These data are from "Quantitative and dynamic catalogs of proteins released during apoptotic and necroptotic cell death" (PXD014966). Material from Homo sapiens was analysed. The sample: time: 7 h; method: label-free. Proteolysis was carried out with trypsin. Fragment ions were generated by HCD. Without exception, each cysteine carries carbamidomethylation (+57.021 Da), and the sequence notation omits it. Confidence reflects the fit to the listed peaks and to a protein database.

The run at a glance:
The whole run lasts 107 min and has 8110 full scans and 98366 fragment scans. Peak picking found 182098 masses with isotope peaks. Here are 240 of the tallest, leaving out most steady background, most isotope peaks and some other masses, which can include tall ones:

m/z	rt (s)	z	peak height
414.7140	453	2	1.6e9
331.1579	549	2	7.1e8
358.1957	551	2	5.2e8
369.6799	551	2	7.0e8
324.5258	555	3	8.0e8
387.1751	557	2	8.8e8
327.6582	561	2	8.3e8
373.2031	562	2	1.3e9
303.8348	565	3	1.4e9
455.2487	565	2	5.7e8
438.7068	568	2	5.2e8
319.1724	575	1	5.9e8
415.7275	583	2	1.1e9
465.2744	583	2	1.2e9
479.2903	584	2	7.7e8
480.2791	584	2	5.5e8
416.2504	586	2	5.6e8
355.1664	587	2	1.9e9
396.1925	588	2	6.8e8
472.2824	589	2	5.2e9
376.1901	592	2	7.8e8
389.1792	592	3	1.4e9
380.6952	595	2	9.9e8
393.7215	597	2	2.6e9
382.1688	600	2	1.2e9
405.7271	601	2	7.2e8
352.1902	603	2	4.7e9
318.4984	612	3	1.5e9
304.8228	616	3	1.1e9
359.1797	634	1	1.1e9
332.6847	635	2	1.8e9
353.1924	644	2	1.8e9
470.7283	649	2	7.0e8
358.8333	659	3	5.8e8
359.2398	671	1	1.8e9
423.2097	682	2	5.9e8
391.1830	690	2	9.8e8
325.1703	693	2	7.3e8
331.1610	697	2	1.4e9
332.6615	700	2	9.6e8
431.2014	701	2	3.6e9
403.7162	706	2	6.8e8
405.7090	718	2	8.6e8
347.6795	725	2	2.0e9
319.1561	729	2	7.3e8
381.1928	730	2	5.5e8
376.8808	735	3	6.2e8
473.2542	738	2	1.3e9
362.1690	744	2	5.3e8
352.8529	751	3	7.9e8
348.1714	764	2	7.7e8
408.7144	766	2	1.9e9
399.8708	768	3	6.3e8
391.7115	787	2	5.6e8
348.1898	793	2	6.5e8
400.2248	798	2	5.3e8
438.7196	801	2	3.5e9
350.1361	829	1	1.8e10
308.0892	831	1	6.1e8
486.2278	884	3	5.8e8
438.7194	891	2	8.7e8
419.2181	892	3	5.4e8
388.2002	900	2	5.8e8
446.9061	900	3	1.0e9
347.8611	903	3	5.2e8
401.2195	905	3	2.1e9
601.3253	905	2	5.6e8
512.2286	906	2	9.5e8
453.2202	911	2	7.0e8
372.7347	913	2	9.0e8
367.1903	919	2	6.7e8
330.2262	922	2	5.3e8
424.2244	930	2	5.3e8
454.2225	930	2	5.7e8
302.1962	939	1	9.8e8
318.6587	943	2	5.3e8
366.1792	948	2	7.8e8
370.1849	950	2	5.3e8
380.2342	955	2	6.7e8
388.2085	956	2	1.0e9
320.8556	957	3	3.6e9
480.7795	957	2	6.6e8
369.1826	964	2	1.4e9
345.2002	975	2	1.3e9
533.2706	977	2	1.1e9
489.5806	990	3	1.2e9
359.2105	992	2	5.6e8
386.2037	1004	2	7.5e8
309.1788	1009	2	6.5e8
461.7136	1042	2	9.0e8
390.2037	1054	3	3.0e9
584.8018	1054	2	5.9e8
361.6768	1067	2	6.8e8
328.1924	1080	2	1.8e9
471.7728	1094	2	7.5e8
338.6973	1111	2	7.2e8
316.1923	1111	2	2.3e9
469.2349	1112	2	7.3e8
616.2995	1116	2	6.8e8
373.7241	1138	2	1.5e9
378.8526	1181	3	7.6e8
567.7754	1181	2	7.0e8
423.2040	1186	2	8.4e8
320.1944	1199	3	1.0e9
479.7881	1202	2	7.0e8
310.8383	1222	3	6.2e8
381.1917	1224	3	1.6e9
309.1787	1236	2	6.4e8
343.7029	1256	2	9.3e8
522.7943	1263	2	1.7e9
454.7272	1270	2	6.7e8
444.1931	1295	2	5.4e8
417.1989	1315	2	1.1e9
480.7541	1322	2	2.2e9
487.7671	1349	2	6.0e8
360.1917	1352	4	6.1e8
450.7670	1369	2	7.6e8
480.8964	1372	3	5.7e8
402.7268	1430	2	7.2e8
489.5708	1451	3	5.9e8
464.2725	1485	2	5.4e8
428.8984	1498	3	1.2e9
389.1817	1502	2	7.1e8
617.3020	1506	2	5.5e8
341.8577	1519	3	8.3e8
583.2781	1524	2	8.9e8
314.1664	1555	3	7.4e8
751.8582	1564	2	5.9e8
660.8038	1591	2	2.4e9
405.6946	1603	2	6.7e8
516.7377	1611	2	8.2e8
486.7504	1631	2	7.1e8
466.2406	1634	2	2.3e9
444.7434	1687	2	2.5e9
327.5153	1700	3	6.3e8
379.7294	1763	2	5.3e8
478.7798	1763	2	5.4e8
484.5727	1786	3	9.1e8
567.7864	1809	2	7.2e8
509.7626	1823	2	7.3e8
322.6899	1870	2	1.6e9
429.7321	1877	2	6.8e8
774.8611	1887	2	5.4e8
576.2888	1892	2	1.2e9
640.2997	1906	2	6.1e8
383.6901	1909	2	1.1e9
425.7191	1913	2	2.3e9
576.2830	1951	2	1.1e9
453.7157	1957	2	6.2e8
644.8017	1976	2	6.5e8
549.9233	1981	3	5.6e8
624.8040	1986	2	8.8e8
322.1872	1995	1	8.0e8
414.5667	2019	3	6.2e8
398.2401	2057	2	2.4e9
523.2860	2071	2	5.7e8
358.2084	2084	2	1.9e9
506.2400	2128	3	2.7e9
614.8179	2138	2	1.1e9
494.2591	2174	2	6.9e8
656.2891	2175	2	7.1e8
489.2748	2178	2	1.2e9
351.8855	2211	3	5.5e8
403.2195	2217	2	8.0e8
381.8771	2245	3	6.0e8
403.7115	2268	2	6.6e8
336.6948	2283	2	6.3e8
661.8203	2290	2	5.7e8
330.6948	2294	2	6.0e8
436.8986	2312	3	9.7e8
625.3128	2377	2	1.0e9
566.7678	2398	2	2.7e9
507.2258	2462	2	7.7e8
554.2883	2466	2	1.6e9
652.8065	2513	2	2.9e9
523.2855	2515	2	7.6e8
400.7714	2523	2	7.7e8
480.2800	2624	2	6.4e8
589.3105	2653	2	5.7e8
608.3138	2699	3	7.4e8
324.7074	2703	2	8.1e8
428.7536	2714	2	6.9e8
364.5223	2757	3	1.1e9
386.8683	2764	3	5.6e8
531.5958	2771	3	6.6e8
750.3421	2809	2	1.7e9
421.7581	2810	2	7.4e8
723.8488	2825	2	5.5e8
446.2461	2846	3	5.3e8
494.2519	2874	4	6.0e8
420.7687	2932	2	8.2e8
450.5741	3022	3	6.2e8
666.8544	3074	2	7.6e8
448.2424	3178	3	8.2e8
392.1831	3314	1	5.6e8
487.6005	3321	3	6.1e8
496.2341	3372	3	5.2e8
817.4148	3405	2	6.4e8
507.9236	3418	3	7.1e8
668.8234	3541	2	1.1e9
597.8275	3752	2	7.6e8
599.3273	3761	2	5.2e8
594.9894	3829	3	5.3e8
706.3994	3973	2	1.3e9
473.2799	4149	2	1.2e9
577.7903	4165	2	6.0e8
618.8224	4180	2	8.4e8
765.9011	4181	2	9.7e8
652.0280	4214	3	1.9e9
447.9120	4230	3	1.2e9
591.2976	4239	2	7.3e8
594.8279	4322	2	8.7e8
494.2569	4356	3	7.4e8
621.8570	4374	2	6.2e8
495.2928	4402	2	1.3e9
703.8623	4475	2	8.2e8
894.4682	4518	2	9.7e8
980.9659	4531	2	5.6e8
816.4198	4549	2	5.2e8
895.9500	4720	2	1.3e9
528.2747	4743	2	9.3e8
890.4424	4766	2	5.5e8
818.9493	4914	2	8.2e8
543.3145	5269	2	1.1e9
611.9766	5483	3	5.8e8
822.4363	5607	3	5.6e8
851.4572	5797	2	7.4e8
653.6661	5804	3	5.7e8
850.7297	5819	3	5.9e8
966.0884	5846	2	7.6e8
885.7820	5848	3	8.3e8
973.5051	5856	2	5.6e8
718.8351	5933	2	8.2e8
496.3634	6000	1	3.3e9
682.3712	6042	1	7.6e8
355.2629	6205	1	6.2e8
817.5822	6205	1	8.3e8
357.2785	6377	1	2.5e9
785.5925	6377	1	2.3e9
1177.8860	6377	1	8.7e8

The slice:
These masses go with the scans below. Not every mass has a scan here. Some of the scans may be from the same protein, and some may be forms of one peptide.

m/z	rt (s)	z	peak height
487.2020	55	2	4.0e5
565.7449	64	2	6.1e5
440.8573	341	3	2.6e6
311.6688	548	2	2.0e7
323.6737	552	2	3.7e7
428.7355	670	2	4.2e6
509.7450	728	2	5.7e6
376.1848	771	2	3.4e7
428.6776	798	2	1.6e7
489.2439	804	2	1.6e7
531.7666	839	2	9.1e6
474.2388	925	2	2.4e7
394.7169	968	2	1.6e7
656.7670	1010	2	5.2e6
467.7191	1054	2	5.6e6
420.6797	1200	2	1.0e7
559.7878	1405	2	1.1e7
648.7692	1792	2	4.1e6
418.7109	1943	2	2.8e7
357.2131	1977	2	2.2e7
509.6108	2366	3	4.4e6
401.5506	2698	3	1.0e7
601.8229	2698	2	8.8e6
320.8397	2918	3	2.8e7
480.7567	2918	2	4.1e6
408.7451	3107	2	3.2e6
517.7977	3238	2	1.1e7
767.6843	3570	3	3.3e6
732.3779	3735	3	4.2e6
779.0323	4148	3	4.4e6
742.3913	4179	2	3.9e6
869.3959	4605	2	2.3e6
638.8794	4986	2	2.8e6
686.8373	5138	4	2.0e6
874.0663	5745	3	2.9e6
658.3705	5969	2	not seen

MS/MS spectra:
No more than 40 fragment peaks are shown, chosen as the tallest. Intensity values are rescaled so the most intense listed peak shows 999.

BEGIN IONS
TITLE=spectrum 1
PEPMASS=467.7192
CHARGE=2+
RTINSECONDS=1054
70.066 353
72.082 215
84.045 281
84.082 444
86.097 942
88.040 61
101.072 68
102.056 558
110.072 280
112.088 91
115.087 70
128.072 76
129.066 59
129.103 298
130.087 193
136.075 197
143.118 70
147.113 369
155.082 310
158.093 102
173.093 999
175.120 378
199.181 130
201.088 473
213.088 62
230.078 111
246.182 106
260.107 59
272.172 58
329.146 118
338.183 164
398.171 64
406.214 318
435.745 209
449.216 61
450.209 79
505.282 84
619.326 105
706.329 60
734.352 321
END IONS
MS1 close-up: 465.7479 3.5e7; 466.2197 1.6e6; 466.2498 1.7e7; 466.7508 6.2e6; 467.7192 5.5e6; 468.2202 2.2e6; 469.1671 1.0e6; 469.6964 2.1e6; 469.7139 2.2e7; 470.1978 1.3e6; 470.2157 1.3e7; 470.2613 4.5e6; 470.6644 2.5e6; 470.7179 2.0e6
Labelled peaks:
m/z 147.11: y(1)
m/z 246.18: y(2)
m/z 406.21: y(3)
m/z 505.28: y(4)
m/z 619.33: y(5)
m/z 734.35: y(6)
m/z 201.09: b(2)
m/z 129.10: y(1)-H2O
m/z 130.09: y(1)-NH3
m/z 173.09: a(2)
m/z 329.15: int DNV
m/z 72.08: Imm-V
m/z 84.05: Imm-E-H2O
m/z 84.08: Imm-K-NH3
m/z 88.04: Imm-D
m/z 102.06: Imm-E
Top hit: AEDNVCVK (secure)
From: Proliferation marker protein Ki-67 (MKI67, P46013)

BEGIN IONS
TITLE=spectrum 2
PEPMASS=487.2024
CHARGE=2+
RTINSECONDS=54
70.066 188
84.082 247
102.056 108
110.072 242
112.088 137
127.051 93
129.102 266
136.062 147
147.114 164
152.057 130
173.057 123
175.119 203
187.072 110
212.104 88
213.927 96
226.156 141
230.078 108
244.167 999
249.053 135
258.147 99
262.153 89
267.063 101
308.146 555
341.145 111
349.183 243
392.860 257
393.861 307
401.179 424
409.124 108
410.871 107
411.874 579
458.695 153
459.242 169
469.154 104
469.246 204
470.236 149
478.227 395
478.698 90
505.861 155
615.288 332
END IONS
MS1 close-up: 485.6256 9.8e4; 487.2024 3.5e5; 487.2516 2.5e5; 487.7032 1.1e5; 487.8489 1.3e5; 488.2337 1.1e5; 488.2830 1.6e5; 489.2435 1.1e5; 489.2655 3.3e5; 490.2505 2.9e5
Labelled peaks:
m/z 175.12: y(1)
m/z 262.15: y(2)
m/z 349.18: y(3)
m/z 478.23: y(4)
m/z 615.29: y(5)
m/z 308.15: y(5)++
m/z 401.18: y(7)++
m/z 458.70: y(8)++
m/z 173.06: b(2)
m/z 230.08: b(3)
m/z 478.70: parent-NH3++
m/z 102.06: Imm-E
m/z 110.07: Imm-H
m/z 112.09: Imm-R-NH3
Top hit: GDGEHESSR (secure)
From: Fidgetin-like protein 1 (FIGNL1, Q6PIW4)

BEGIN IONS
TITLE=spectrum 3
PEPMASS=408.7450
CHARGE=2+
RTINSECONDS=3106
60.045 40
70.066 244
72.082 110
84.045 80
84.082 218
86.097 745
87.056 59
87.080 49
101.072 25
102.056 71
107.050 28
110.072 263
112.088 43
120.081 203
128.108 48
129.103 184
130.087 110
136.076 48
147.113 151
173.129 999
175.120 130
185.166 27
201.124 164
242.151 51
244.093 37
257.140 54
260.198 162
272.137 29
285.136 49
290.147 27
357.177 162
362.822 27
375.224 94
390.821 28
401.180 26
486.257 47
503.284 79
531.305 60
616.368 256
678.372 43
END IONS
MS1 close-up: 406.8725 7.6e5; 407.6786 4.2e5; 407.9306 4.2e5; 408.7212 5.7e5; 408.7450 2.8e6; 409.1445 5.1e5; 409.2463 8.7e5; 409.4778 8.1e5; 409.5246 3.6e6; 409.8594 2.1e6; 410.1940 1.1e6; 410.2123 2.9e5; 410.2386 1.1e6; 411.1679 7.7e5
Labelled peaks:
m/z 147.11: y(1)
m/z 260.20: y(2)
m/z 375.22: y(3)
m/z 503.28: y(4)
m/z 616.37: y(5)
m/z 201.12: b(2)
m/z 129.10: y(1)-H2O
m/z 130.09: y(1)-NH3
m/z 486.26: y(4)-NH3
m/z 60.05: a(1)
m/z 173.13: a(2)
m/z 242.15: int IQ
m/z 244.09: int QD
m/z 357.18: int IQD
m/z 84.05: Imm-Q-NH3
m/z 84.08: Imm-K-NH3
m/z 86.10: Imm-L/I
m/z 101.07: Imm-Q
Top hit: SIIQDLK (secure)
From: Ubiquitin carboxyl-terminal hydrolase 24 (USP24, Q9UPU5) (or a close relative)

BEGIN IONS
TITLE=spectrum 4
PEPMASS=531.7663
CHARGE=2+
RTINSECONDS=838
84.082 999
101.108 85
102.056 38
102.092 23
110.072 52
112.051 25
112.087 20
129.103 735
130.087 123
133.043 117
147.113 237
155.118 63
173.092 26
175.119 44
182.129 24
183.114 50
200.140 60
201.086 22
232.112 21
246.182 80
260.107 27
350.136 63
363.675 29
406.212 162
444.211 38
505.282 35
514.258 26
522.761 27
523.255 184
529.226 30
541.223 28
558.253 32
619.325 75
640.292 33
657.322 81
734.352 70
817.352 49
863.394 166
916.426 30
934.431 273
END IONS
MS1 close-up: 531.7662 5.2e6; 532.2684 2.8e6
Against scan 1, this peptide measures about 128.09 Da heavier. Recurring here: that scan's y(1), y(2), y(3), y(4), y(5) and y(6).
Labelled peaks:
m/z 147.11: y(1)
m/z 246.18: y(2)
m/z 406.21: y(3)
m/z 505.28: y(4)
m/z 619.33: y(5)
m/z 734.35: y(6)
m/z 863.39: y(7)
m/z 934.43: y(8)
m/z 200.14: b(2)
m/z 444.21: b(4)
m/z 558.25: b(5)
m/z 657.32: b(6)
m/z 817.35: b(7)
m/z 916.43: b(8)
m/z 129.10: y(1)-H2O
m/z 130.09: y(1)-NH3
m/z 182.13: b(2)-H2O
m/z 183.11: b(2)-NH3
m/z 541.22: b(5)-NH3
m/z 640.29: b(6)-NH3
m/z 101.11: a(1)
m/z 522.76: parent-H2O++
m/z 523.26: parent-NH3++
m/z 173.09: int AE-CO
m/z 201.09: int AE
m/z 232.11: int VC-CO
m/z 260.11: int VC
m/z 84.08: Imm-K-NH3
m/z 102.06: Imm-E
m/z 133.04: Imm-C(cam)
Top hit: KAEDNVCVK (secure)
From: Proliferation marker protein Ki-67 (MKI67, P46013)

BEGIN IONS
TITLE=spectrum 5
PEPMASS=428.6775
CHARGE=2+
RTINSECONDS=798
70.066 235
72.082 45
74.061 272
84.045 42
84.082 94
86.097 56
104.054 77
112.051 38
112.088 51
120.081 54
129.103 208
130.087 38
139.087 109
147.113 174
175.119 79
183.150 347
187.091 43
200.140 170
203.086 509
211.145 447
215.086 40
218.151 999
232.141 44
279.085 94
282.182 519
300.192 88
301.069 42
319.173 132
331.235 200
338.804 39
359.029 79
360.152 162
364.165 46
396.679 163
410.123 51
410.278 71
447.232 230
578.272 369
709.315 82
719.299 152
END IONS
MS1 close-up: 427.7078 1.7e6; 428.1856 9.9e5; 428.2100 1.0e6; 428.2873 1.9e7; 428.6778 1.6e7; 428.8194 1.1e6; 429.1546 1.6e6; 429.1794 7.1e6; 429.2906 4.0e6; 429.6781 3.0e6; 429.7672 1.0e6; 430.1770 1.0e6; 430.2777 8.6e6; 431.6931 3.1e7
Labelled peaks:
m/z 175.12: y(1)
m/z 232.14: y(2)
m/z 319.17: y(3)
m/z 447.23: y(4)
m/z 578.27: y(5)
m/z 709.32: y(6)
m/z 279.09: b(2)
m/z 410.12: b(3)
m/z 215.09: b(2)-CH4SO
m/z 396.68: parent-CH4SO++
m/z 84.05: Imm-Q-NH3
m/z 104.05: Imm-M
m/z 112.09: Imm-R-NH3
Top hit: M[Oxidation]MMQSGR (probable)
From: ADP/ATP translocase 2 (SLC25A5, P05141) (or a close relative)

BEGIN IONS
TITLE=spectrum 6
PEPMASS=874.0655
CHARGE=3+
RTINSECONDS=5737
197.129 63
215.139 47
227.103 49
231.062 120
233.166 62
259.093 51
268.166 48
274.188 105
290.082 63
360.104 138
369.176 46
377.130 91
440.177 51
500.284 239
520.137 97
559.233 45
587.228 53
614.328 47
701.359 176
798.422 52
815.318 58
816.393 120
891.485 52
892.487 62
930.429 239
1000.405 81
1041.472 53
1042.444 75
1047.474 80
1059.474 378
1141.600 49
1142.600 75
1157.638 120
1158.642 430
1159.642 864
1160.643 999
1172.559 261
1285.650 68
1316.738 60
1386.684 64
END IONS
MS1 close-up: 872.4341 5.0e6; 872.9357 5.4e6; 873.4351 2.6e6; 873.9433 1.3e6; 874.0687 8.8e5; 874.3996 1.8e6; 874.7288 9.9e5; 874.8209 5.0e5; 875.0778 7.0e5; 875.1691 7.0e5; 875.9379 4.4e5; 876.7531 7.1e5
Labelled peaks:
m/z 274.19: y(2)
m/z 500.28: y(4)
m/z 614.33: y(5)
m/z 701.36: y(6)
m/z 816.39: y(7)
m/z 930.43: y(8)
m/z 1059.47: y(9)
m/z 1172.56: y(10)
m/z 1285.65: y(11)
m/z 1386.68: y(12)
m/z 231.06: b(2)
m/z 360.10: b(3)
m/z 520.14: b(4)
m/z 815.32: b(7)
m/z 1000.41: b(9)
m/z 1041.47: y(9)-H2O
m/z 1042.44: y(9)-NH3
Top hit: DDECPVVNAYATLIENDSNPEVR (secure)
From: Condensin complex subunit 3 (NCAPG, Q9BPX3)

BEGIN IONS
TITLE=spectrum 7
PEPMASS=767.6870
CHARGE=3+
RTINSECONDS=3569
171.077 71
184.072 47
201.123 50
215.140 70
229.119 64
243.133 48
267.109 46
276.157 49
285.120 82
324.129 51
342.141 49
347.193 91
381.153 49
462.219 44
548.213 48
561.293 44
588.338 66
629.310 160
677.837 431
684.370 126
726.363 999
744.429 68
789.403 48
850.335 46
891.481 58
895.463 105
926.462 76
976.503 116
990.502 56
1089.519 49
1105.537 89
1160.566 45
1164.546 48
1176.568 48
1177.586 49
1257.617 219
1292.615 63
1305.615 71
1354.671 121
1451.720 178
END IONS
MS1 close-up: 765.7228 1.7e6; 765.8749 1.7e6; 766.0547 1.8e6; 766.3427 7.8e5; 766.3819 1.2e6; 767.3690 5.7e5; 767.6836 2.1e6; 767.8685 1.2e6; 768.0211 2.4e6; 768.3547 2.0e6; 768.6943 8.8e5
Labelled peaks:
m/z 276.16: y(2)
m/z 347.19: y(3)
m/z 462.22: y(4)
m/z 561.29: y(5)
m/z 789.40: y(7)
m/z 926.46: y(8)
m/z 1089.52: y(9)
m/z 1160.57: y(10)
m/z 1257.62: y(11)
m/z 629.31: y(11)++
m/z 1354.67: y(12)
m/z 677.84: y(12)++
m/z 1451.72: y(13)
m/z 726.36: y(13)++
m/z 850.34: b(11)
m/z 184.07: b(3)-H2O
m/z 285.12: b(4)-H2O
m/z 342.14: b(5)-H2O
m/z 201.12: int EV-CO
m/z 229.12: int EV
m/z 267.11: int HE
Top hit: GGSTGGGGGFDPPPAYHEVVDAEK (probable)
From: Ubiquitin carboxyl-terminal hydrolase 24 (USP24, Q9UPU5)
Probable co-eluting peptide: IEDGNDFGVAIQEK/2 at m/z 767.87, with b(2) 243.13, y(5) 588.34, y(7) 744.43, y(11) 1177.59, y(12) 1292.62

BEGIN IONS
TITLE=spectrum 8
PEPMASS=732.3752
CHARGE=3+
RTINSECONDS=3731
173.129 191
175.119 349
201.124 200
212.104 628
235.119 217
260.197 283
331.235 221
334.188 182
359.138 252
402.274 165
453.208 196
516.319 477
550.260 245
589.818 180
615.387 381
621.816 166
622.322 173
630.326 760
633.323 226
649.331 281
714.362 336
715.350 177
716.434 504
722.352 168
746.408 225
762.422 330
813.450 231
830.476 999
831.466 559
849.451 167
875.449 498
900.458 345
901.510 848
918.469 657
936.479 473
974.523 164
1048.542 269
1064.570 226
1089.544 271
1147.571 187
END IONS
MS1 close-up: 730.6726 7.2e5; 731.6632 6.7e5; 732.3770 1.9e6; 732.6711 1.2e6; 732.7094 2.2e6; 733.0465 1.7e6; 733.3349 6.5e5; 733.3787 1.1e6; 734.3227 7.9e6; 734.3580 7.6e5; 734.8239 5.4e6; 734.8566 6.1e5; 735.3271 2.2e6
Labelled peaks:
m/z 260.20: y(2)
m/z 331.24: y(3)
m/z 402.27: y(4)
m/z 516.32: y(5)
m/z 615.39: y(6)
m/z 716.43: y(7)
m/z 830.48: y(8)
m/z 901.51: y(9)
m/z 1048.54: y(10)
m/z 630.33: y(12)++
m/z 334.19: b(3)
m/z 649.33: b(6)
m/z 762.42: b(7)
m/z 849.45: b(8)
m/z 936.48: b(9)
m/z 1147.57: b(11)
m/z 813.45: y(8)-NH3
m/z 621.82: y(12)-NH3++
m/z 918.47: b(9)-H2O
m/z 173.13: int SL-CO
m/z 201.12: int SL
m/z 212.10: int PN
m/z 235.12: int PH
m/z 359.14: int PNM[Oxidation]
m/z 453.21: int HSLD
m/z 550.26: int PHSLD
m/z 622.32: y(12)-NH3++ M+1
Top hit: VPHSLDLSSPNM[Oxidation]ANTVNAALK (secure)
From: E3 ubiquitin-protein ligase HUWE1 (HUWE1, Q7Z6Z7)

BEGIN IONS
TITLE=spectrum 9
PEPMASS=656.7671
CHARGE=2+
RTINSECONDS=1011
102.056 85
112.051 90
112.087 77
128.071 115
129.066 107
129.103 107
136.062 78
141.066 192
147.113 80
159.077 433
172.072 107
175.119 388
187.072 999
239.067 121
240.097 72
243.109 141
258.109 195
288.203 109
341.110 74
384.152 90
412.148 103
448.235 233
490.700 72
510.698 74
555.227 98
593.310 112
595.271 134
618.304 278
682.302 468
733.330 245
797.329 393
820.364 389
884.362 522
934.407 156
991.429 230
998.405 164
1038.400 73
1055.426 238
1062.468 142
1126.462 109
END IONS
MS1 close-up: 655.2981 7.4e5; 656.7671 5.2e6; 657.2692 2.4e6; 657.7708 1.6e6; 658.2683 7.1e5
Labelled peaks:
m/z 175.12: y(1)
m/z 288.20: y(2)
m/z 448.24: y(3)
m/z 595.27: y(4)
m/z 682.30: y(5)
m/z 797.33: y(6)
m/z 884.36: y(7)
m/z 998.41: y(8)
m/z 1055.43: y(9)
m/z 1126.46: y(10)
m/z 187.07: b(2)
m/z 258.11: b(3)
m/z 618.30: y(5)-CH4SO
m/z 733.33: y(6)-CH4SO
m/z 820.36: y(7)-CH4SO
m/z 934.41: y(8)-CH4SO
m/z 490.70: y(8)-H2O++
m/z 991.43: y(9)-CH4SO
m/z 1038.40: y(9)-NH3
m/z 1062.47: y(10)-CH4SO
m/z 555.23: y(10)-NH3++
m/z 240.10: b(3)-H2O
m/z 412.15: b(5)-NH3
m/z 159.08: a(2)
m/z 129.07: int AG
m/z 172.07: int GN
m/z 243.11: int AGN
m/z 102.06: Imm-E
m/z 112.09: Imm-R-NH3
Top hit: GEAGNSDSM[Oxidation]CLR (secure)
From: Proliferation marker protein Ki-67 (MKI67, P46013)

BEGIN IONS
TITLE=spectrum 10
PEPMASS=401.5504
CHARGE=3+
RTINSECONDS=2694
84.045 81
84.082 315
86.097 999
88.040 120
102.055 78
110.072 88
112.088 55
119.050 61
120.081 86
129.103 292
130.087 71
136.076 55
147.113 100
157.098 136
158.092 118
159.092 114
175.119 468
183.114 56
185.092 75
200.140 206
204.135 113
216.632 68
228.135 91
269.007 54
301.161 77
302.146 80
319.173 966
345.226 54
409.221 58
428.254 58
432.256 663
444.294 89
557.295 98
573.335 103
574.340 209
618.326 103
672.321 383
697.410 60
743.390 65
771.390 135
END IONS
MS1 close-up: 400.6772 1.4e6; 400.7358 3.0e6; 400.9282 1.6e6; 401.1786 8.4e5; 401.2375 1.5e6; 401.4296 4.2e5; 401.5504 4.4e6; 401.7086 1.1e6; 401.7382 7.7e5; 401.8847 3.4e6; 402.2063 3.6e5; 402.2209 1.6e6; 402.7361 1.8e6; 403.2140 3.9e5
Labelled peaks:
m/z 175.12: y(1)
m/z 319.17: y(3)
m/z 432.26: y(4)
m/z 216.63: y(4)++
m/z 428.25: b(4)
m/z 557.30: b(5)
m/z 672.32: b(6)
m/z 771.39: b(7)
m/z 158.09: y(1)-NH3
m/z 301.16: y(3)-H2O
m/z 302.15: y(3)-NH3
m/z 743.39: a(7)
m/z 84.05: Imm-E-H2O
m/z 84.08: Imm-K-NH3
m/z 86.10: Imm-L/I
m/z 88.04: Imm-D
m/z 102.06: Imm-E
m/z 112.09: Imm-R-NH3
Top hit: KLDAEDVIGSR (secure)
From: Proliferation marker protein Ki-67 (MKI67, P46013)

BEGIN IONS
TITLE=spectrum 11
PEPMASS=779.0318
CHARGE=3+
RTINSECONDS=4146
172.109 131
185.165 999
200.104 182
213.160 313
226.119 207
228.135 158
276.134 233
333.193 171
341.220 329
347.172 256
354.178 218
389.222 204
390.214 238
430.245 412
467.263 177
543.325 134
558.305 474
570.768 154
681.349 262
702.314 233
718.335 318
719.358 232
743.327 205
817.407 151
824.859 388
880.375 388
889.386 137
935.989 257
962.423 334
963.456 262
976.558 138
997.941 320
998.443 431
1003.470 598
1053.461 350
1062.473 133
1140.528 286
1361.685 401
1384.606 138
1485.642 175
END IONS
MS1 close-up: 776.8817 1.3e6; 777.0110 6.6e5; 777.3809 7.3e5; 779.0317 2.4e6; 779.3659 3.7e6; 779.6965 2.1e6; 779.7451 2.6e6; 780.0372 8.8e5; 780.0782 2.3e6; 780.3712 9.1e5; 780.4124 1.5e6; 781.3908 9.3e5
Labelled peaks:
m/z 889.39: y(15)++
m/z 558.31: b(5)
m/z 718.34: b(6)
m/z 817.41: b(7)
m/z 880.38: y(15)-H2O++
Top hit: GLQMKCVFCHKTGATSGCHR (uncertain)
From: Histone-lysine N-methyltransferase 2C (KMT2C, Q8NEZ4), if the peptide is right

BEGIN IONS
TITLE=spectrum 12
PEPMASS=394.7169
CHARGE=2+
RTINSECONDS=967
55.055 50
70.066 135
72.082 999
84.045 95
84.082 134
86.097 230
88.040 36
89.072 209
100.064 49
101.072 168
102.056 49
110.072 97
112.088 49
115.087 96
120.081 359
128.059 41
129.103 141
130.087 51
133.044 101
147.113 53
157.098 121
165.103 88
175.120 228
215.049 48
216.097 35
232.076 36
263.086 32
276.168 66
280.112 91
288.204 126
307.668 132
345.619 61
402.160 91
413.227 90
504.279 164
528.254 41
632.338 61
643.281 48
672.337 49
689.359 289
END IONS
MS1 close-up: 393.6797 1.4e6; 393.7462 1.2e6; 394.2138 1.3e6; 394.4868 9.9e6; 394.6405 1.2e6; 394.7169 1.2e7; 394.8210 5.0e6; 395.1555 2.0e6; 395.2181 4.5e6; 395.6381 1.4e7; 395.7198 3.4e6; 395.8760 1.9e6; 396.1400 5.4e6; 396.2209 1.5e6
Labelled peaks:
m/z 175.12: y(1)
m/z 288.20: y(2)
m/z 504.28: y(4)
m/z 632.34: y(5)
m/z 689.36: y(6)
m/z 157.10: b(2)
m/z 307.67: y(5)-H2O++
m/z 672.34: y(6)-NH3
m/z 129.10: a(2)
m/z 216.10: int QS
m/z 402.16: int GQSE
m/z 72.08: Imm-V
m/z 84.05: Imm-E-H2O
m/z 86.10: Imm-L/I
m/z 101.07: Imm-Q
m/z 102.06: Imm-E
m/z 112.09: Imm-R-NH3
Top hit: VGQSEIR (secure)
From: E3 ubiquitin-protein ligase HUWE1 (HUWE1, Q7Z6Z7)

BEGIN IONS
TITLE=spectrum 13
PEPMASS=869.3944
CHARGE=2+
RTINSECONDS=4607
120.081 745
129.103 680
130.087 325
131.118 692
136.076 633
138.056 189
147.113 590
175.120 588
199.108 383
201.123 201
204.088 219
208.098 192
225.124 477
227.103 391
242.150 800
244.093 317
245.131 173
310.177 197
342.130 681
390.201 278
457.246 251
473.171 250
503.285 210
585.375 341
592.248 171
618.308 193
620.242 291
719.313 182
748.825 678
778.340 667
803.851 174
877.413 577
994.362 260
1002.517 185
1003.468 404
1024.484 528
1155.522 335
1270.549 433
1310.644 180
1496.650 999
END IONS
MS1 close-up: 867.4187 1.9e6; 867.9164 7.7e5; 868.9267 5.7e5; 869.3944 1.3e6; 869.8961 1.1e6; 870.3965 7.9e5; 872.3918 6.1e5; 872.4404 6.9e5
Labelled peaks:
m/z 147.11: y(1)
m/z 390.20: y(3)
m/z 503.29: y(4)
m/z 618.31: y(5)
m/z 778.34: y(6)
m/z 877.41: y(7)
m/z 1024.48: y(8)
m/z 1155.52: y(9)
m/z 1270.55: y(10)
m/z 1496.65: y(12)
m/z 748.83: y(12)++
m/z 242.15: b(2)
m/z 129.10: y(1)-H2O
m/z 130.09: y(1)-NH3
m/z 803.85: y(13)-H2O++
m/z 225.12: b(2)-NH3
m/z 199.11: int PE-CO
m/z 227.10: int PE
m/z 244.09: int NE
m/z 342.13: int PED
m/z 473.17: int PEDM
m/z 620.24: int PEDMF
m/z 719.31: int PEDMFV
m/z 120.08: Imm-F
Top hit: IQPEDMFVCDINEK (probable)

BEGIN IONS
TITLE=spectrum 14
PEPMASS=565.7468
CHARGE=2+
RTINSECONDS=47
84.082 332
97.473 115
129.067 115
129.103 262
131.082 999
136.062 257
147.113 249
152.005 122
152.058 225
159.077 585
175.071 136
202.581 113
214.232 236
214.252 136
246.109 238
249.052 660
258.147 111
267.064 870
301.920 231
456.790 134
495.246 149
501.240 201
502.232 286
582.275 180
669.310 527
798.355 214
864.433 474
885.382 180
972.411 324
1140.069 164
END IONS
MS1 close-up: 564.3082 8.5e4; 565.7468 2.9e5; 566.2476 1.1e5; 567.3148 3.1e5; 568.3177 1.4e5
Labelled peaks:
m/z 147.11: y(1)
m/z 495.25: y(5)
m/z 582.28: y(6)
m/z 669.31: y(7)
m/z 798.36: y(8)
m/z 885.38: y(9)
m/z 972.41: y(10)
m/z 159.08: b(2)
m/z 246.11: b(3)
m/z 129.10: y(1)-H2O
m/z 131.08: a(2)
m/z 175.07: int SS
m/z 84.08: Imm-K-NH3
Top hit: SASSESSSSSSK (secure)
From: Transcription initiation factor IIE subunit beta (GTF2E2, P29084)

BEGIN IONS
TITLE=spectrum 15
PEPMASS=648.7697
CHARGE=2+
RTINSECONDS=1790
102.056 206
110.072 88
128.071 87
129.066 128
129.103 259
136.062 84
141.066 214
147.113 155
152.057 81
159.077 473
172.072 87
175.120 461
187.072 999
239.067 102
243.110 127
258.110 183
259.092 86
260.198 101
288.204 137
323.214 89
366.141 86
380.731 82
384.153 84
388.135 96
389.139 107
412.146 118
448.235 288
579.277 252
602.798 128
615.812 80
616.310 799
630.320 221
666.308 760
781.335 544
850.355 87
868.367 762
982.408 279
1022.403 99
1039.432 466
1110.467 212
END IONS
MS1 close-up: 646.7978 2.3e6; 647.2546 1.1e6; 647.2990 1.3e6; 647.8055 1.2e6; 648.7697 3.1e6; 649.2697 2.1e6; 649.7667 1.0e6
Relative to scan 9, the neutral mass is about 15.99 Da lighter. Recurring here: scan 9's b(2), b(3), y(1), y(2) and y(3). Moved by the same mass: that scan's y(4) to 579.28, y(5) to 666.31, y(6) to 781.34, y(7) to 868.37, y(8) to 982.41.
Labelled peaks:
m/z 175.12: y(1)
m/z 288.20: y(2)
m/z 448.24: y(3)
m/z 579.28: y(4)
m/z 666.31: y(5)
m/z 781.34: y(6)
m/z 868.37: y(7)
m/z 982.41: y(8)
m/z 1039.43: y(9)
m/z 1110.47: y(10)
m/z 187.07: b(2)
m/z 258.11: b(3)
m/z 850.36: y(7)-H2O
m/z 1022.40: y(9)-NH3
m/z 412.15: b(5)-NH3
m/z 159.08: a(2)
m/z 129.07: int AG
m/z 172.07: int GN
m/z 243.11: int AGN
m/z 102.06: Imm-E
Top hit: GEAGNSDSMCLR (secure)
From: Proliferation marker protein Ki-67 (MKI67, P46013)

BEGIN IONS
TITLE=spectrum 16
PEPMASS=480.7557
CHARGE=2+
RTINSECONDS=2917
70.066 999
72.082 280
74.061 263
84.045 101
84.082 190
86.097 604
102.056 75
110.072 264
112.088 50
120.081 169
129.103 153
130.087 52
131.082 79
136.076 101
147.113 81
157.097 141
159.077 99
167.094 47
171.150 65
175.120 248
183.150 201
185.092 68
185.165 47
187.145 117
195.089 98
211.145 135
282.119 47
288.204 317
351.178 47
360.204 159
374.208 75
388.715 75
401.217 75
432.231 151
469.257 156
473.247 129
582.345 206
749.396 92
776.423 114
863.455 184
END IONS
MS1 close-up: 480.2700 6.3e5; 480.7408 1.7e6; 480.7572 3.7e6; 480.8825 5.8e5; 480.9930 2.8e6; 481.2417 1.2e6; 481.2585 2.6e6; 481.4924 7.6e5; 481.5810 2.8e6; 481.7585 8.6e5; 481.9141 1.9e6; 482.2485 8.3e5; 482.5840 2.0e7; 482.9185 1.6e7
Labelled peaks:
m/z 175.12: y(1)
m/z 469.26: y(3)
m/z 582.35: y(4)
m/z 360.20: y(5)++
m/z 776.42: y(6)
m/z 388.72: y(6)++
m/z 863.46: y(7)
m/z 432.23: y(7)++
m/z 185.09: b(2)
m/z 157.10: a(2)
m/z 167.09: int GH-CO
m/z 195.09: int GH
m/z 282.12: int SGH
m/z 70.07: Imm-P
m/z 86.10: Imm-L/I
m/z 110.07: Imm-H
m/z 112.09: Imm-R-NH3
m/z 120.08: Imm-F
Top hit: PSGHLFFR (secure)
From: BRO1 domain-containing protein BROX (BROX, Q5VW32)

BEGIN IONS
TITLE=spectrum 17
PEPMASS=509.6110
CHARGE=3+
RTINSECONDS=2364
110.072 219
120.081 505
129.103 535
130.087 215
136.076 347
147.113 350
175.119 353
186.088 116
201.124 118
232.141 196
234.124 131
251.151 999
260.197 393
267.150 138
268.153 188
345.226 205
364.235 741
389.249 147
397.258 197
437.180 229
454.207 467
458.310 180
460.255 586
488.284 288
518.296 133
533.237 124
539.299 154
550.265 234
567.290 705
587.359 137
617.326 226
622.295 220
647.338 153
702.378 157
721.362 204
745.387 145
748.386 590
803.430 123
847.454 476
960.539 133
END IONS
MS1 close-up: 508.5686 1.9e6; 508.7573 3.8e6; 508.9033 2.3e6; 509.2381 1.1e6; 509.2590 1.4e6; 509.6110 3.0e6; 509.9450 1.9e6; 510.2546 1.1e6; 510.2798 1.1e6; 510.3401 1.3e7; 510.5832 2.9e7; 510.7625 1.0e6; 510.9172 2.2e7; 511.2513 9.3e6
Labelled peaks:
m/z 147.11: y(1)
m/z 389.25: y(3)
m/z 518.30: y(4)
m/z 647.34: y(5)
m/z 748.39: y(6)
m/z 847.45: y(7)
m/z 960.54: y(8)
m/z 454.21: b(5)
m/z 567.29: b(6)
m/z 129.10: y(1)-H2O
m/z 130.09: y(1)-NH3
m/z 437.18: b(5)-NH3
m/z 550.27: b(6)-NH3
Top hit: PNGANILVTEENKK (secure)
From: E3 ubiquitin-protein ligase HUWE1 (HUWE1, Q7Z6Z7)

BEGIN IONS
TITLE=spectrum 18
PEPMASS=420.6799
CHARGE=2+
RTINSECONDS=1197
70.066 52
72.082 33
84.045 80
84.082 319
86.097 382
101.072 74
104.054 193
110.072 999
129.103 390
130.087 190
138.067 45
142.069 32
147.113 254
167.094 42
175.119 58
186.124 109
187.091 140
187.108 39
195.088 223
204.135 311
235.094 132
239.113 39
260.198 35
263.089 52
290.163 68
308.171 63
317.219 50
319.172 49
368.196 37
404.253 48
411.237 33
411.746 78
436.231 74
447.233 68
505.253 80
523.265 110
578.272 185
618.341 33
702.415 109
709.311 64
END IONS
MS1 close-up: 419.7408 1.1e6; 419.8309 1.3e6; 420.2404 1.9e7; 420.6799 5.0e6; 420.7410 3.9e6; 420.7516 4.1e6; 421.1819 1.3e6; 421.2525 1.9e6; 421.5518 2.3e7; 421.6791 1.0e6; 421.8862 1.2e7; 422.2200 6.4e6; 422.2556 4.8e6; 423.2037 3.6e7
Compared with scan 5, the neutral mass is about 16.00 Da lighter. Shared peaks include scan 5's y(1), y(3), y(4), y(5) and y(6). Moved by the same mass: that scan's b(2) to 263.09.
Labelled peaks:
m/z 175.12: y(1)
m/z 319.17: y(3)
m/z 447.23: y(4)
m/z 578.27: y(5)
m/z 709.31: y(6)
m/z 263.09: b(2)
m/z 235.09: a(2)
m/z 84.05: Imm-Q-NH3
m/z 101.07: Imm-Q
m/z 104.05: Imm-M
Top hit: MMMQSGR (probable)
From: ADP/ATP translocase 2 (SLC25A5, P05141) (or a close relative)

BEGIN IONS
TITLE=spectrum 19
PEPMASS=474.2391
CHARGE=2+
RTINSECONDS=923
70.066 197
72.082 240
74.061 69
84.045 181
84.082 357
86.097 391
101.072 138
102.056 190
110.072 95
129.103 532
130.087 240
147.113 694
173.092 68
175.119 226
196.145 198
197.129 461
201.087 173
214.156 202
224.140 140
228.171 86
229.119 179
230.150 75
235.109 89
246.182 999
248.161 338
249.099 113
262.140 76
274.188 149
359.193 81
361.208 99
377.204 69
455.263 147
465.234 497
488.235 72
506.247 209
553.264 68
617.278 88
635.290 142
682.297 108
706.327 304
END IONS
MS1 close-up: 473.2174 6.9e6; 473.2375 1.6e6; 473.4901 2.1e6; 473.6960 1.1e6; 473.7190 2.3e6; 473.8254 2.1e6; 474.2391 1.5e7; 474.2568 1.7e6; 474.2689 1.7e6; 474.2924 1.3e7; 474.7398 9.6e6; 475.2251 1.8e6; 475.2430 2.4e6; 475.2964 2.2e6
Labelled peaks:
m/z 147.11: y(1)
m/z 248.16: y(2)
m/z 377.20: y(3)
m/z 506.25: y(4)
m/z 635.29: y(5)
m/z 706.33: y(6)
m/z 129.10: y(1)-H2O
m/z 130.09: y(1)-NH3
m/z 230.15: y(2)-H2O
m/z 359.19: y(3)-H2O
m/z 488.24: y(4)-H2O
m/z 617.28: y(5)-H2O
m/z 224.14: b(2)-H2O
m/z 553.26: b(5)-H2O
m/z 101.07: a(1)
m/z 214.16: a(2)
m/z 465.23: parent-H2O++
m/z 173.09: int AE-CO
m/z 201.09: int AE
m/z 74.06: Imm-T
m/z 84.05: Imm-E-H2O
m/z 84.08: Imm-K-NH3
m/z 86.10: Imm-L/I
m/z 102.06: Imm-E
Top hit: QLAEEETK (secure)
From: E3 ubiquitin-protein ligase HUWE1 (HUWE1, Q7Z6Z7)

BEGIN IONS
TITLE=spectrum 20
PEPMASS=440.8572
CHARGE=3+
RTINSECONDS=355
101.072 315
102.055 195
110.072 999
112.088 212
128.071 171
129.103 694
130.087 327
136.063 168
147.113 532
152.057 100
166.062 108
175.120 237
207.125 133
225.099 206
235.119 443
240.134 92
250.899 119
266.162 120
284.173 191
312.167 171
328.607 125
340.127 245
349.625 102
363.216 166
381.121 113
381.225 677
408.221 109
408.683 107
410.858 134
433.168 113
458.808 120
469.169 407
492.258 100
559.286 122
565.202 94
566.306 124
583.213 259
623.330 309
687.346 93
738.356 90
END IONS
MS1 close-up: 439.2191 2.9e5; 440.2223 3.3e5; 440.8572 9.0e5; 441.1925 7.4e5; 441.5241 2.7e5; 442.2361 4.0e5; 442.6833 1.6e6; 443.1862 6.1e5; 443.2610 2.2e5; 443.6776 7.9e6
Labelled peaks:
m/z 147.11: y(1)
m/z 284.17: y(2)
m/z 381.23: y(3)
m/z 566.31: y(5)
m/z 623.33: y(6)
m/z 312.17: y(6)++
m/z 738.36: y(7)
m/z 225.10: b(2)
m/z 340.13: b(3)
m/z 469.17: b(4)
m/z 583.21: b(5)
m/z 349.63: b(6)++
m/z 129.10: y(1)-H2O
m/z 130.09: y(1)-NH3
m/z 266.16: y(2)-H2O
m/z 363.22: y(3)-H2O
m/z 492.26: y(4)-NH3
m/z 565.20: b(5)-H2O
m/z 207.13: int PH-CO
m/z 235.12: int PH
m/z 101.07: Imm-Q
m/z 102.06: Imm-E
m/z 110.07: Imm-H
Top hit: HSDENDGGQPHK (secure)
From: Nuclear cap-binding protein subunit 1 (NCBP1, Q09161)

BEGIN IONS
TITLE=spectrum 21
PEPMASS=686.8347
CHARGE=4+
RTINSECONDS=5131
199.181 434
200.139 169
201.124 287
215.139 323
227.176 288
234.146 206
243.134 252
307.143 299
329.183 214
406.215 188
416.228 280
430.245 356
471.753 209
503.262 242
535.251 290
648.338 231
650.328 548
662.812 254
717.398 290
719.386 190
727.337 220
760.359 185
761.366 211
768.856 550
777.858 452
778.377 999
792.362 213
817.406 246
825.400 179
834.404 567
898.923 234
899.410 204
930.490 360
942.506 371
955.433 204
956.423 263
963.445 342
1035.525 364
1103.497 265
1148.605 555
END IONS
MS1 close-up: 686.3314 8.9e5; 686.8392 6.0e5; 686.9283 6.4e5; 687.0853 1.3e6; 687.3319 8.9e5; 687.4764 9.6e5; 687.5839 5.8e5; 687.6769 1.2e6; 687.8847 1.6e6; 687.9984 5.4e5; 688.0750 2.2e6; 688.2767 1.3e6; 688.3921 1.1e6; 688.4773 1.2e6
Labelled peaks:
m/z 416.23: y(4)
m/z 503.26: y(5)
m/z 650.33: y(6)
m/z 778.38: y(7)
m/z 792.36: b(15)++
m/z 898.92: b(17)++
m/z 761.37: y(7)-NH3
m/z 930.49: y(9)-H2O
Top hit: VPATALCVFDAHDGEVNAVQFSPGSR (uncertain)
From: Autophagy-related protein 16-1 (ATG16L1, Q676U5), if the peptide is right

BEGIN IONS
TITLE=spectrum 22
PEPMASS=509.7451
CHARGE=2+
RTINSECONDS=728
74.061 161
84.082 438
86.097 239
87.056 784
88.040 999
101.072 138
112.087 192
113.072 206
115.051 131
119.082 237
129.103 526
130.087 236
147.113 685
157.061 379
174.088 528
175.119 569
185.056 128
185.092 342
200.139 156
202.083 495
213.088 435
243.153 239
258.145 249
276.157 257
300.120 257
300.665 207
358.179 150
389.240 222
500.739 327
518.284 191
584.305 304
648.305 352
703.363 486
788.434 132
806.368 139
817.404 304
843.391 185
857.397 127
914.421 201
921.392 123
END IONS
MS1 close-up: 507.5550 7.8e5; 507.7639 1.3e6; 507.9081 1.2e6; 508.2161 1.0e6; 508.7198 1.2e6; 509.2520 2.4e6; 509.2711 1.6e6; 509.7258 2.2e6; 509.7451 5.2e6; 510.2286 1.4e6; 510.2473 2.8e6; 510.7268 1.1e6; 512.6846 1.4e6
Labelled peaks:
m/z 147.11: y(1)
m/z 276.16: y(2)
m/z 389.24: y(3)
m/z 518.28: y(4)
m/z 703.36: y(6)
m/z 817.40: y(7)
m/z 202.08: b(2)
m/z 129.10: y(1)-H2O
m/z 130.09: y(1)-NH3
m/z 258.15: y(2)-H2O
m/z 185.06: b(2)-NH3
m/z 87.06: a(1)
m/z 174.09: a(2)
m/z 500.74: parent-H2O++
m/z 84.08: Imm-K-NH3
m/z 86.10: Imm-L/I
m/z 101.07: Imm-Q
Top hit: NSNGQELEK (secure)
From: E3 ubiquitin-protein ligase HUWE1 (HUWE1, Q7Z6Z7)

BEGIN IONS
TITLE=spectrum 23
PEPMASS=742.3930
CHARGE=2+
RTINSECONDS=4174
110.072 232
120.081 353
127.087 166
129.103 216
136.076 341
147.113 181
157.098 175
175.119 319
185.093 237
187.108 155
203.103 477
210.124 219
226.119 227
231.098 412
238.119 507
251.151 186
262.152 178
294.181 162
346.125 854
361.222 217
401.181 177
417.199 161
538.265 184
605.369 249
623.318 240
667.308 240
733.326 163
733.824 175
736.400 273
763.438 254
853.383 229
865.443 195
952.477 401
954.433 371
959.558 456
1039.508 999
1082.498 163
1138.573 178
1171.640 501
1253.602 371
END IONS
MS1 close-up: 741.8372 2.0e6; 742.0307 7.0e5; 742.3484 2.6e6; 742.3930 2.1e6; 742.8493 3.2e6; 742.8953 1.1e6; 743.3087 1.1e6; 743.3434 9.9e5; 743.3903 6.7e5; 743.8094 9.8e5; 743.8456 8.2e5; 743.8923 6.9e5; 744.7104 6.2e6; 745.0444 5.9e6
Labelled peaks:
m/z 147.11: y(1)
m/z 294.18: y(2)
m/z 605.37: y(5)
m/z 763.44: y(7)
m/z 959.56: y(9)
m/z 1171.64: y(11)
m/z 185.09: b(2)
m/z 129.10: y(1)-H2O
m/z 157.10: a(2)
m/z 120.08: Imm-F
Top hit: SPQPDPVGTPTIFK (secure)
From: Proliferation marker protein Ki-67 (MKI67, P46013)

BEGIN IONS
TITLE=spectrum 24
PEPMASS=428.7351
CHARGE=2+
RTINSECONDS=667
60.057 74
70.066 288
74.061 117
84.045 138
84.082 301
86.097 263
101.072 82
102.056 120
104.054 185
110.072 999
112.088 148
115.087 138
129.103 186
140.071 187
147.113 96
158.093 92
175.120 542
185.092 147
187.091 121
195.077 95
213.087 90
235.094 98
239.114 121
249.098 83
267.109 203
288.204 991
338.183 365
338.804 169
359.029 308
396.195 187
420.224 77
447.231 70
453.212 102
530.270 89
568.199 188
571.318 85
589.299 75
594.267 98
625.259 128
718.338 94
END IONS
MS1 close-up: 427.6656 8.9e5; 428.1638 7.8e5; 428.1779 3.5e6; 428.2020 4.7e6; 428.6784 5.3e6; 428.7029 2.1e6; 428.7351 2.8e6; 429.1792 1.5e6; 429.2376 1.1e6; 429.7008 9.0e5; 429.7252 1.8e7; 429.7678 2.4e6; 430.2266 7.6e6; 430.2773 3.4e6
Labelled peaks:
m/z 175.12: y(1)
m/z 571.32: y(5)
m/z 158.09: y(1)-NH3
m/z 420.22: parent-NH3++
m/z 70.07: Imm-P
m/z 84.05: Imm-E-H2O
m/z 102.06: Imm-E
m/z 112.09: Imm-R-NH3
Top hit: REPAVER (probable)
From: Condensin complex subunit 3 (NCAPG, Q9BPX3)

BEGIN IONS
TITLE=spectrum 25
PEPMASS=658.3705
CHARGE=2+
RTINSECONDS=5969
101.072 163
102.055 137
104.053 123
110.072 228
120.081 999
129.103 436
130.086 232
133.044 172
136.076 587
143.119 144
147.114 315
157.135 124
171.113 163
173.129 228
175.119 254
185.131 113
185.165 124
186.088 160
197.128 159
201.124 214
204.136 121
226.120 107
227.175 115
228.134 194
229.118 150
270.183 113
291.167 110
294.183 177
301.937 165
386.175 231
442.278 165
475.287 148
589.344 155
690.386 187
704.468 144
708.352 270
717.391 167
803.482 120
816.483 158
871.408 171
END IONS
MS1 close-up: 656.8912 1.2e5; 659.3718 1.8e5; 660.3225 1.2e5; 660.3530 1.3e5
Labelled peaks: nothing assigned
Top hit: not identified

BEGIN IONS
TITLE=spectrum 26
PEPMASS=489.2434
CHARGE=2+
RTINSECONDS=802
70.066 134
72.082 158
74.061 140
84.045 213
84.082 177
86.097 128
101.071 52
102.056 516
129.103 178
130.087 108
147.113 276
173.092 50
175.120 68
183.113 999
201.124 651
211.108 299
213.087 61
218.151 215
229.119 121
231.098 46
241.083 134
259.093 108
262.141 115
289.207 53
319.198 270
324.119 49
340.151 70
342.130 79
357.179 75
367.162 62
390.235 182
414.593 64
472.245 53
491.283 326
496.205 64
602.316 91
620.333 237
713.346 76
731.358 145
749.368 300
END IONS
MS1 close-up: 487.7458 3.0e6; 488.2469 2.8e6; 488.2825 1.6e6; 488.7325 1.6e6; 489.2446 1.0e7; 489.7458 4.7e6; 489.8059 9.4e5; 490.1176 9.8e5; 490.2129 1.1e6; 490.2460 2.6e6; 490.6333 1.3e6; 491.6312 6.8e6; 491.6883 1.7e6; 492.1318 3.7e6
Labelled peaks:
m/z 147.11: y(1)
m/z 218.15: y(2)
m/z 319.20: y(3)
m/z 390.24: y(4)
m/z 491.28: y(5)
m/z 620.33: y(6)
m/z 749.37: y(7)
m/z 229.12: b(2)
m/z 129.10: y(1)-H2O
m/z 130.09: y(1)-NH3
m/z 602.32: y(6)-H2O
m/z 731.36: y(7)-H2O
m/z 211.11: b(2)-H2O
m/z 340.15: b(3)-H2O
m/z 102.06: a(1)
m/z 201.12: a(2)
m/z 173.09: int TA
m/z 213.09: int ET-H2O
m/z 231.10: int ET
m/z 241.08: int EE-H2O
m/z 259.09: int EE
m/z 72.08: Imm-V
m/z 74.06: Imm-T
m/z 84.05: Imm-E-H2O
m/z 84.08: Imm-K-NH3
Top hit: EVEETATAK (secure)
From: Condensin complex subunit 3 (NCAPG, Q9BPX3)

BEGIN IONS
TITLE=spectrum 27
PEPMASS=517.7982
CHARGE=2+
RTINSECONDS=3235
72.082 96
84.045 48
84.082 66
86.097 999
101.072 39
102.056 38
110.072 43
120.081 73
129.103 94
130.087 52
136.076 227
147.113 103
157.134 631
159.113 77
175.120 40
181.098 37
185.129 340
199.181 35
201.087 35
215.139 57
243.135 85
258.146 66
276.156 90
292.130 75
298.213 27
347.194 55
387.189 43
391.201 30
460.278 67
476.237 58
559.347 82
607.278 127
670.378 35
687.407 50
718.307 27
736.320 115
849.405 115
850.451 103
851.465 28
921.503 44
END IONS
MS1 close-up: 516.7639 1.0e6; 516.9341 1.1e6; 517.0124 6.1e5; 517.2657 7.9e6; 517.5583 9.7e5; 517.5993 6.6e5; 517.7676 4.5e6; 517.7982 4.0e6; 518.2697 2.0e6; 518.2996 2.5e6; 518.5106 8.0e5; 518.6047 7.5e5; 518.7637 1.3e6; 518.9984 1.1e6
Labelled peaks:
m/z 147.11: y(1)
m/z 276.16: y(2)
m/z 347.19: y(3)
m/z 460.28: y(4)
m/z 559.35: y(5)
m/z 687.41: y(6)
m/z 921.50: y(8)
m/z 185.13: b(2)
m/z 129.10: y(1)-H2O
m/z 130.09: y(1)-NH3
m/z 258.15: y(2)-H2O
m/z 670.38: y(6)-NH3
m/z 157.13: a(2)
m/z 201.09: int AE
m/z 292.13: int YQ
m/z 391.20: int YQV
m/z 72.08: Imm-V
m/z 84.05: Imm-E-H2O
m/z 84.08: Imm-K-NH3
m/z 86.10: Imm-L/I
m/z 101.07: Imm-Q
m/z 102.06: Imm-E
m/z 136.08: Imm-Y
Top hit: LAYQVLAEK (secure)
From: Condensin complex subunit 3 (NCAPG, Q9BPX3)
Probable co-eluting peptide: ALLEMAEEK/2 at m/z 517.27, with b(3) 298.21, y(4) 476.24, y(5) 607.28, y(6) 736.32, y(7) 849.41

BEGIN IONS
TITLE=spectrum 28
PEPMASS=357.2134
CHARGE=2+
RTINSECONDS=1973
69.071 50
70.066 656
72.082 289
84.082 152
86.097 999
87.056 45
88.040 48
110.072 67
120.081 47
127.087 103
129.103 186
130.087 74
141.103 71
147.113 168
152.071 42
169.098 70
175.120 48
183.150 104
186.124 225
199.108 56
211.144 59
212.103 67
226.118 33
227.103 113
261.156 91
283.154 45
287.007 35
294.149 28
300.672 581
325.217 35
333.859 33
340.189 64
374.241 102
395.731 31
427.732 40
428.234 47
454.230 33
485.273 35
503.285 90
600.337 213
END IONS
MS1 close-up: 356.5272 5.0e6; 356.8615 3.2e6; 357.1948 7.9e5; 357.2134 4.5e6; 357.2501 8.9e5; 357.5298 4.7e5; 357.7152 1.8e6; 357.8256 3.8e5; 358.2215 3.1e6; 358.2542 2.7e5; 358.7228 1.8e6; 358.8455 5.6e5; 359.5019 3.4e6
Labelled peaks:
m/z 147.11: y(1)
m/z 261.16: y(3)
m/z 374.24: y(4)
m/z 503.29: y(5)
m/z 600.34: y(6)
m/z 300.67: y(6)++
m/z 211.14: b(2)
m/z 340.19: b(3)
m/z 129.10: y(1)-H2O
m/z 130.09: y(1)-NH3
m/z 186.12: y(2)-H2O
m/z 485.27: y(5)-H2O
m/z 183.15: a(2)
m/z 199.11: int PE-CO
m/z 227.10: int PE
m/z 454.23: int PELGG
m/z 70.07: Imm-P
m/z 84.08: Imm-K-NH3
m/z 86.10: Imm-L/I
Top hit: IPELGGK (secure)
From: Histone-lysine N-methyltransferase 2C (KMT2C, Q8NEZ4)

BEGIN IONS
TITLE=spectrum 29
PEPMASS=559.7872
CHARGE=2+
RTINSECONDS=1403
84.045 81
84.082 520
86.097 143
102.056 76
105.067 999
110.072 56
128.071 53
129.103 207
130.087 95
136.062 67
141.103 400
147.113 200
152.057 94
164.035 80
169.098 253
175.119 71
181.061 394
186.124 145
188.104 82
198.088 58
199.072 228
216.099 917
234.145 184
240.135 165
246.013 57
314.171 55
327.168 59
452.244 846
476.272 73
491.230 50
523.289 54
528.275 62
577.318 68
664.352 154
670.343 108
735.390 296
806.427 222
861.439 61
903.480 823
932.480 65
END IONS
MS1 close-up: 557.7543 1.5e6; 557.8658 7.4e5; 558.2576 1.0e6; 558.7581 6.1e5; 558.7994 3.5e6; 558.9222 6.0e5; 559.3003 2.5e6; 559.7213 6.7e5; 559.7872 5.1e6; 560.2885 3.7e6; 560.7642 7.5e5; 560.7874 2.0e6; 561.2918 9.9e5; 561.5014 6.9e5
Labelled peaks:
m/z 147.11: y(1)
m/z 234.15: y(2)
m/z 476.27: y(4)
m/z 577.32: y(5)
m/z 664.35: y(6)
m/z 735.39: y(7)
m/z 806.43: y(8)
m/z 903.48: y(9)
m/z 452.24: y(9)++
m/z 216.10: b(2)
m/z 129.10: y(1)-H2O
m/z 130.09: y(1)-NH3
m/z 198.09: b(2)-H2O
m/z 199.07: b(2)-NH3
m/z 188.10: a(2)
m/z 141.10: int PA-CO
m/z 169.10: int PA
m/z 240.14: int PAA
m/z 327.17: int PAAS
m/z 84.05: Imm-E-H2O
m/z 84.08: Imm-K-NH3
m/z 86.10: Imm-L/I
m/z 102.06: Imm-E
Top hit: SQPAASTLESK (secure)
From: Proliferation marker protein Ki-67 (MKI67, P46013)

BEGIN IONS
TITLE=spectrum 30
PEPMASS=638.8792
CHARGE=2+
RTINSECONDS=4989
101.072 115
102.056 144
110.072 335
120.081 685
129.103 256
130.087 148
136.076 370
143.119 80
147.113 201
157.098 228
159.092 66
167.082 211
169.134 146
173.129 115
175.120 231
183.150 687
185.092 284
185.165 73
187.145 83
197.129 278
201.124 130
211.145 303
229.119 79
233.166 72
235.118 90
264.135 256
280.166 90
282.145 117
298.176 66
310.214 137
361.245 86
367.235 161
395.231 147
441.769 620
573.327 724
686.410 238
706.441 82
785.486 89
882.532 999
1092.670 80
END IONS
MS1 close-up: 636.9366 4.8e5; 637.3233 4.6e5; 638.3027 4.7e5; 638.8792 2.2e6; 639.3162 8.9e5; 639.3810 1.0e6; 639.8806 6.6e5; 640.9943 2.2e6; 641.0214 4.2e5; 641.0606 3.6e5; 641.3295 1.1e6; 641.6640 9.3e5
Labelled peaks:
m/z 147.11: y(1)
m/z 361.25: y(3)
m/z 573.33: y(5)
m/z 686.41: y(6)
m/z 785.49: y(7)
m/z 882.53: y(8)
m/z 441.77: y(8)++
m/z 1092.67: y(10)
m/z 185.09: b(2)
m/z 282.15: b(3)
m/z 395.23: b(4)
m/z 129.10: y(1)-H2O
m/z 130.09: y(1)-NH3
m/z 167.08: b(2)-H2O
m/z 264.14: b(3)-H2O
m/z 157.10: a(2)
m/z 367.24: a(4)
m/z 169.13: int PV-CO
m/z 183.15: int PL-CO
m/z 197.13: int PV
m/z 211.15: int PL
m/z 280.17: int SPL-H2O
m/z 298.18: int SPL
m/z 310.21: int LPV
Top hit: PSPLPVIPDTIK (secure)
From: E3 ubiquitin-protein ligase HUWE1 (HUWE1, Q7Z6Z7)

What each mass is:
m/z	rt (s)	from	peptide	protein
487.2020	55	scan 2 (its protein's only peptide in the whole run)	GDGEHESSR	FIGNL1 (rests on one peptide)
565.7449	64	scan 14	SASSESSSSSSK	GTF2E2
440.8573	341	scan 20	HSDENDGGQPHK	NCBP1
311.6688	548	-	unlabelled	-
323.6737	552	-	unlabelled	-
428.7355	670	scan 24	REPAVER	NCAPG
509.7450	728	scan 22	NSNGQELEK	HUWE1
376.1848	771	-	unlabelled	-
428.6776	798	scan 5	M[Oxidation]MMQSGR	SLC25A5 (or a close relative)
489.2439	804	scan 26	EVEETATAK	NCAPG
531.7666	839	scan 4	KAEDNVCVK	MKI67
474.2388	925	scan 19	QLAEEETK	HUWE1
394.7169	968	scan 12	VGQSEIR	HUWE1
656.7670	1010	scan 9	GEAGNSDSM[Oxidation]CLR	MKI67
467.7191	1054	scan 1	AEDNVCVK	MKI67
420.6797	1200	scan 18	MMMQSGR	SLC25A5 (or a close relative)
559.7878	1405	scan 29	SQPAASTLESK	MKI67
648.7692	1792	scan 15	GEAGNSDSMCLR	MKI67
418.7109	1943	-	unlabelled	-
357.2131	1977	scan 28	IPELGGK	KMT2C
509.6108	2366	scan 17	PNGANILVTEENKK	HUWE1
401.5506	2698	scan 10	KLDAEDVIGSR	MKI67
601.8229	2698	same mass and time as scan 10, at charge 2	KLDAEDVIGSR	MKI67
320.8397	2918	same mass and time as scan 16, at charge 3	PSGHLFFR	BROX
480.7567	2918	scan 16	PSGHLFFR	BROX
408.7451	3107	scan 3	SIIQDLK	USP24 (or a close relative)
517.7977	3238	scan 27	LAYQVLAEK	NCAPG
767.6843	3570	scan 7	GGSTGGGGGFDPPPAYHEVVDAEK	USP24
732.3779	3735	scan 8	VPHSLDLSSPNM[Oxidation]ANTVNAALK	HUWE1
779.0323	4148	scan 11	GLQMKCVFCHKTGATSGCHR (only a guess)	KMT2C, if the peptide is right
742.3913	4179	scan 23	SPQPDPVGTPTIFK	MKI67
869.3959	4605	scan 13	IQPEDMFVCDINEK	-
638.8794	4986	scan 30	PSPLPVIPDTIK	HUWE1
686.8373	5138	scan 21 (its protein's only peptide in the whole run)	VPATALCVFDAHDGEVNAVQFSPGSR (uncertain)	ATG16L1, if the peptide is right (rests on one peptide)
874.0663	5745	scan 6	DDECPVVNAYATLIENDSNPEVR	NCAPG
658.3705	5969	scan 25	unlabelled	-

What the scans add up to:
- Scans 1, 4, 9, 10, 15, 23 and 29: 6 peptides of Proliferation marker protein Ki-67 (MKI67, P46013). These scans cover residues 2223-2236, 2892-2902, 3190-3201, 3207-3217 and 3235-3243 of its 3256 residues.
- Scans 3 and 7: 2 peptides of Ubiquitin carboxyl-terminal hydrolase 24 (USP24, Q9UPU5). These scans cover residues 86-109 and 657-663 of its 2620 residues. 1 of the peptides could also come from a close relative.
- Scans 6, 24, 26 and 27: 4 peptides of Condensin complex subunit 3 (NCAPG, Q9BPX3). These scans cover residues 61-67, 174-196, 227-235 and 682-690 of its 1015 residues.
- Scans 8, 12, 17, 19, 22 and 30: 6 peptides of E3 ubiquitin-protein ligase HUWE1 (HUWE1, Q7Z6Z7). These scans cover residues 912-918, 1694-1702, 1932-1943, 2228-2248, 2696-2703 and 4191-4204 of its 4374 residues.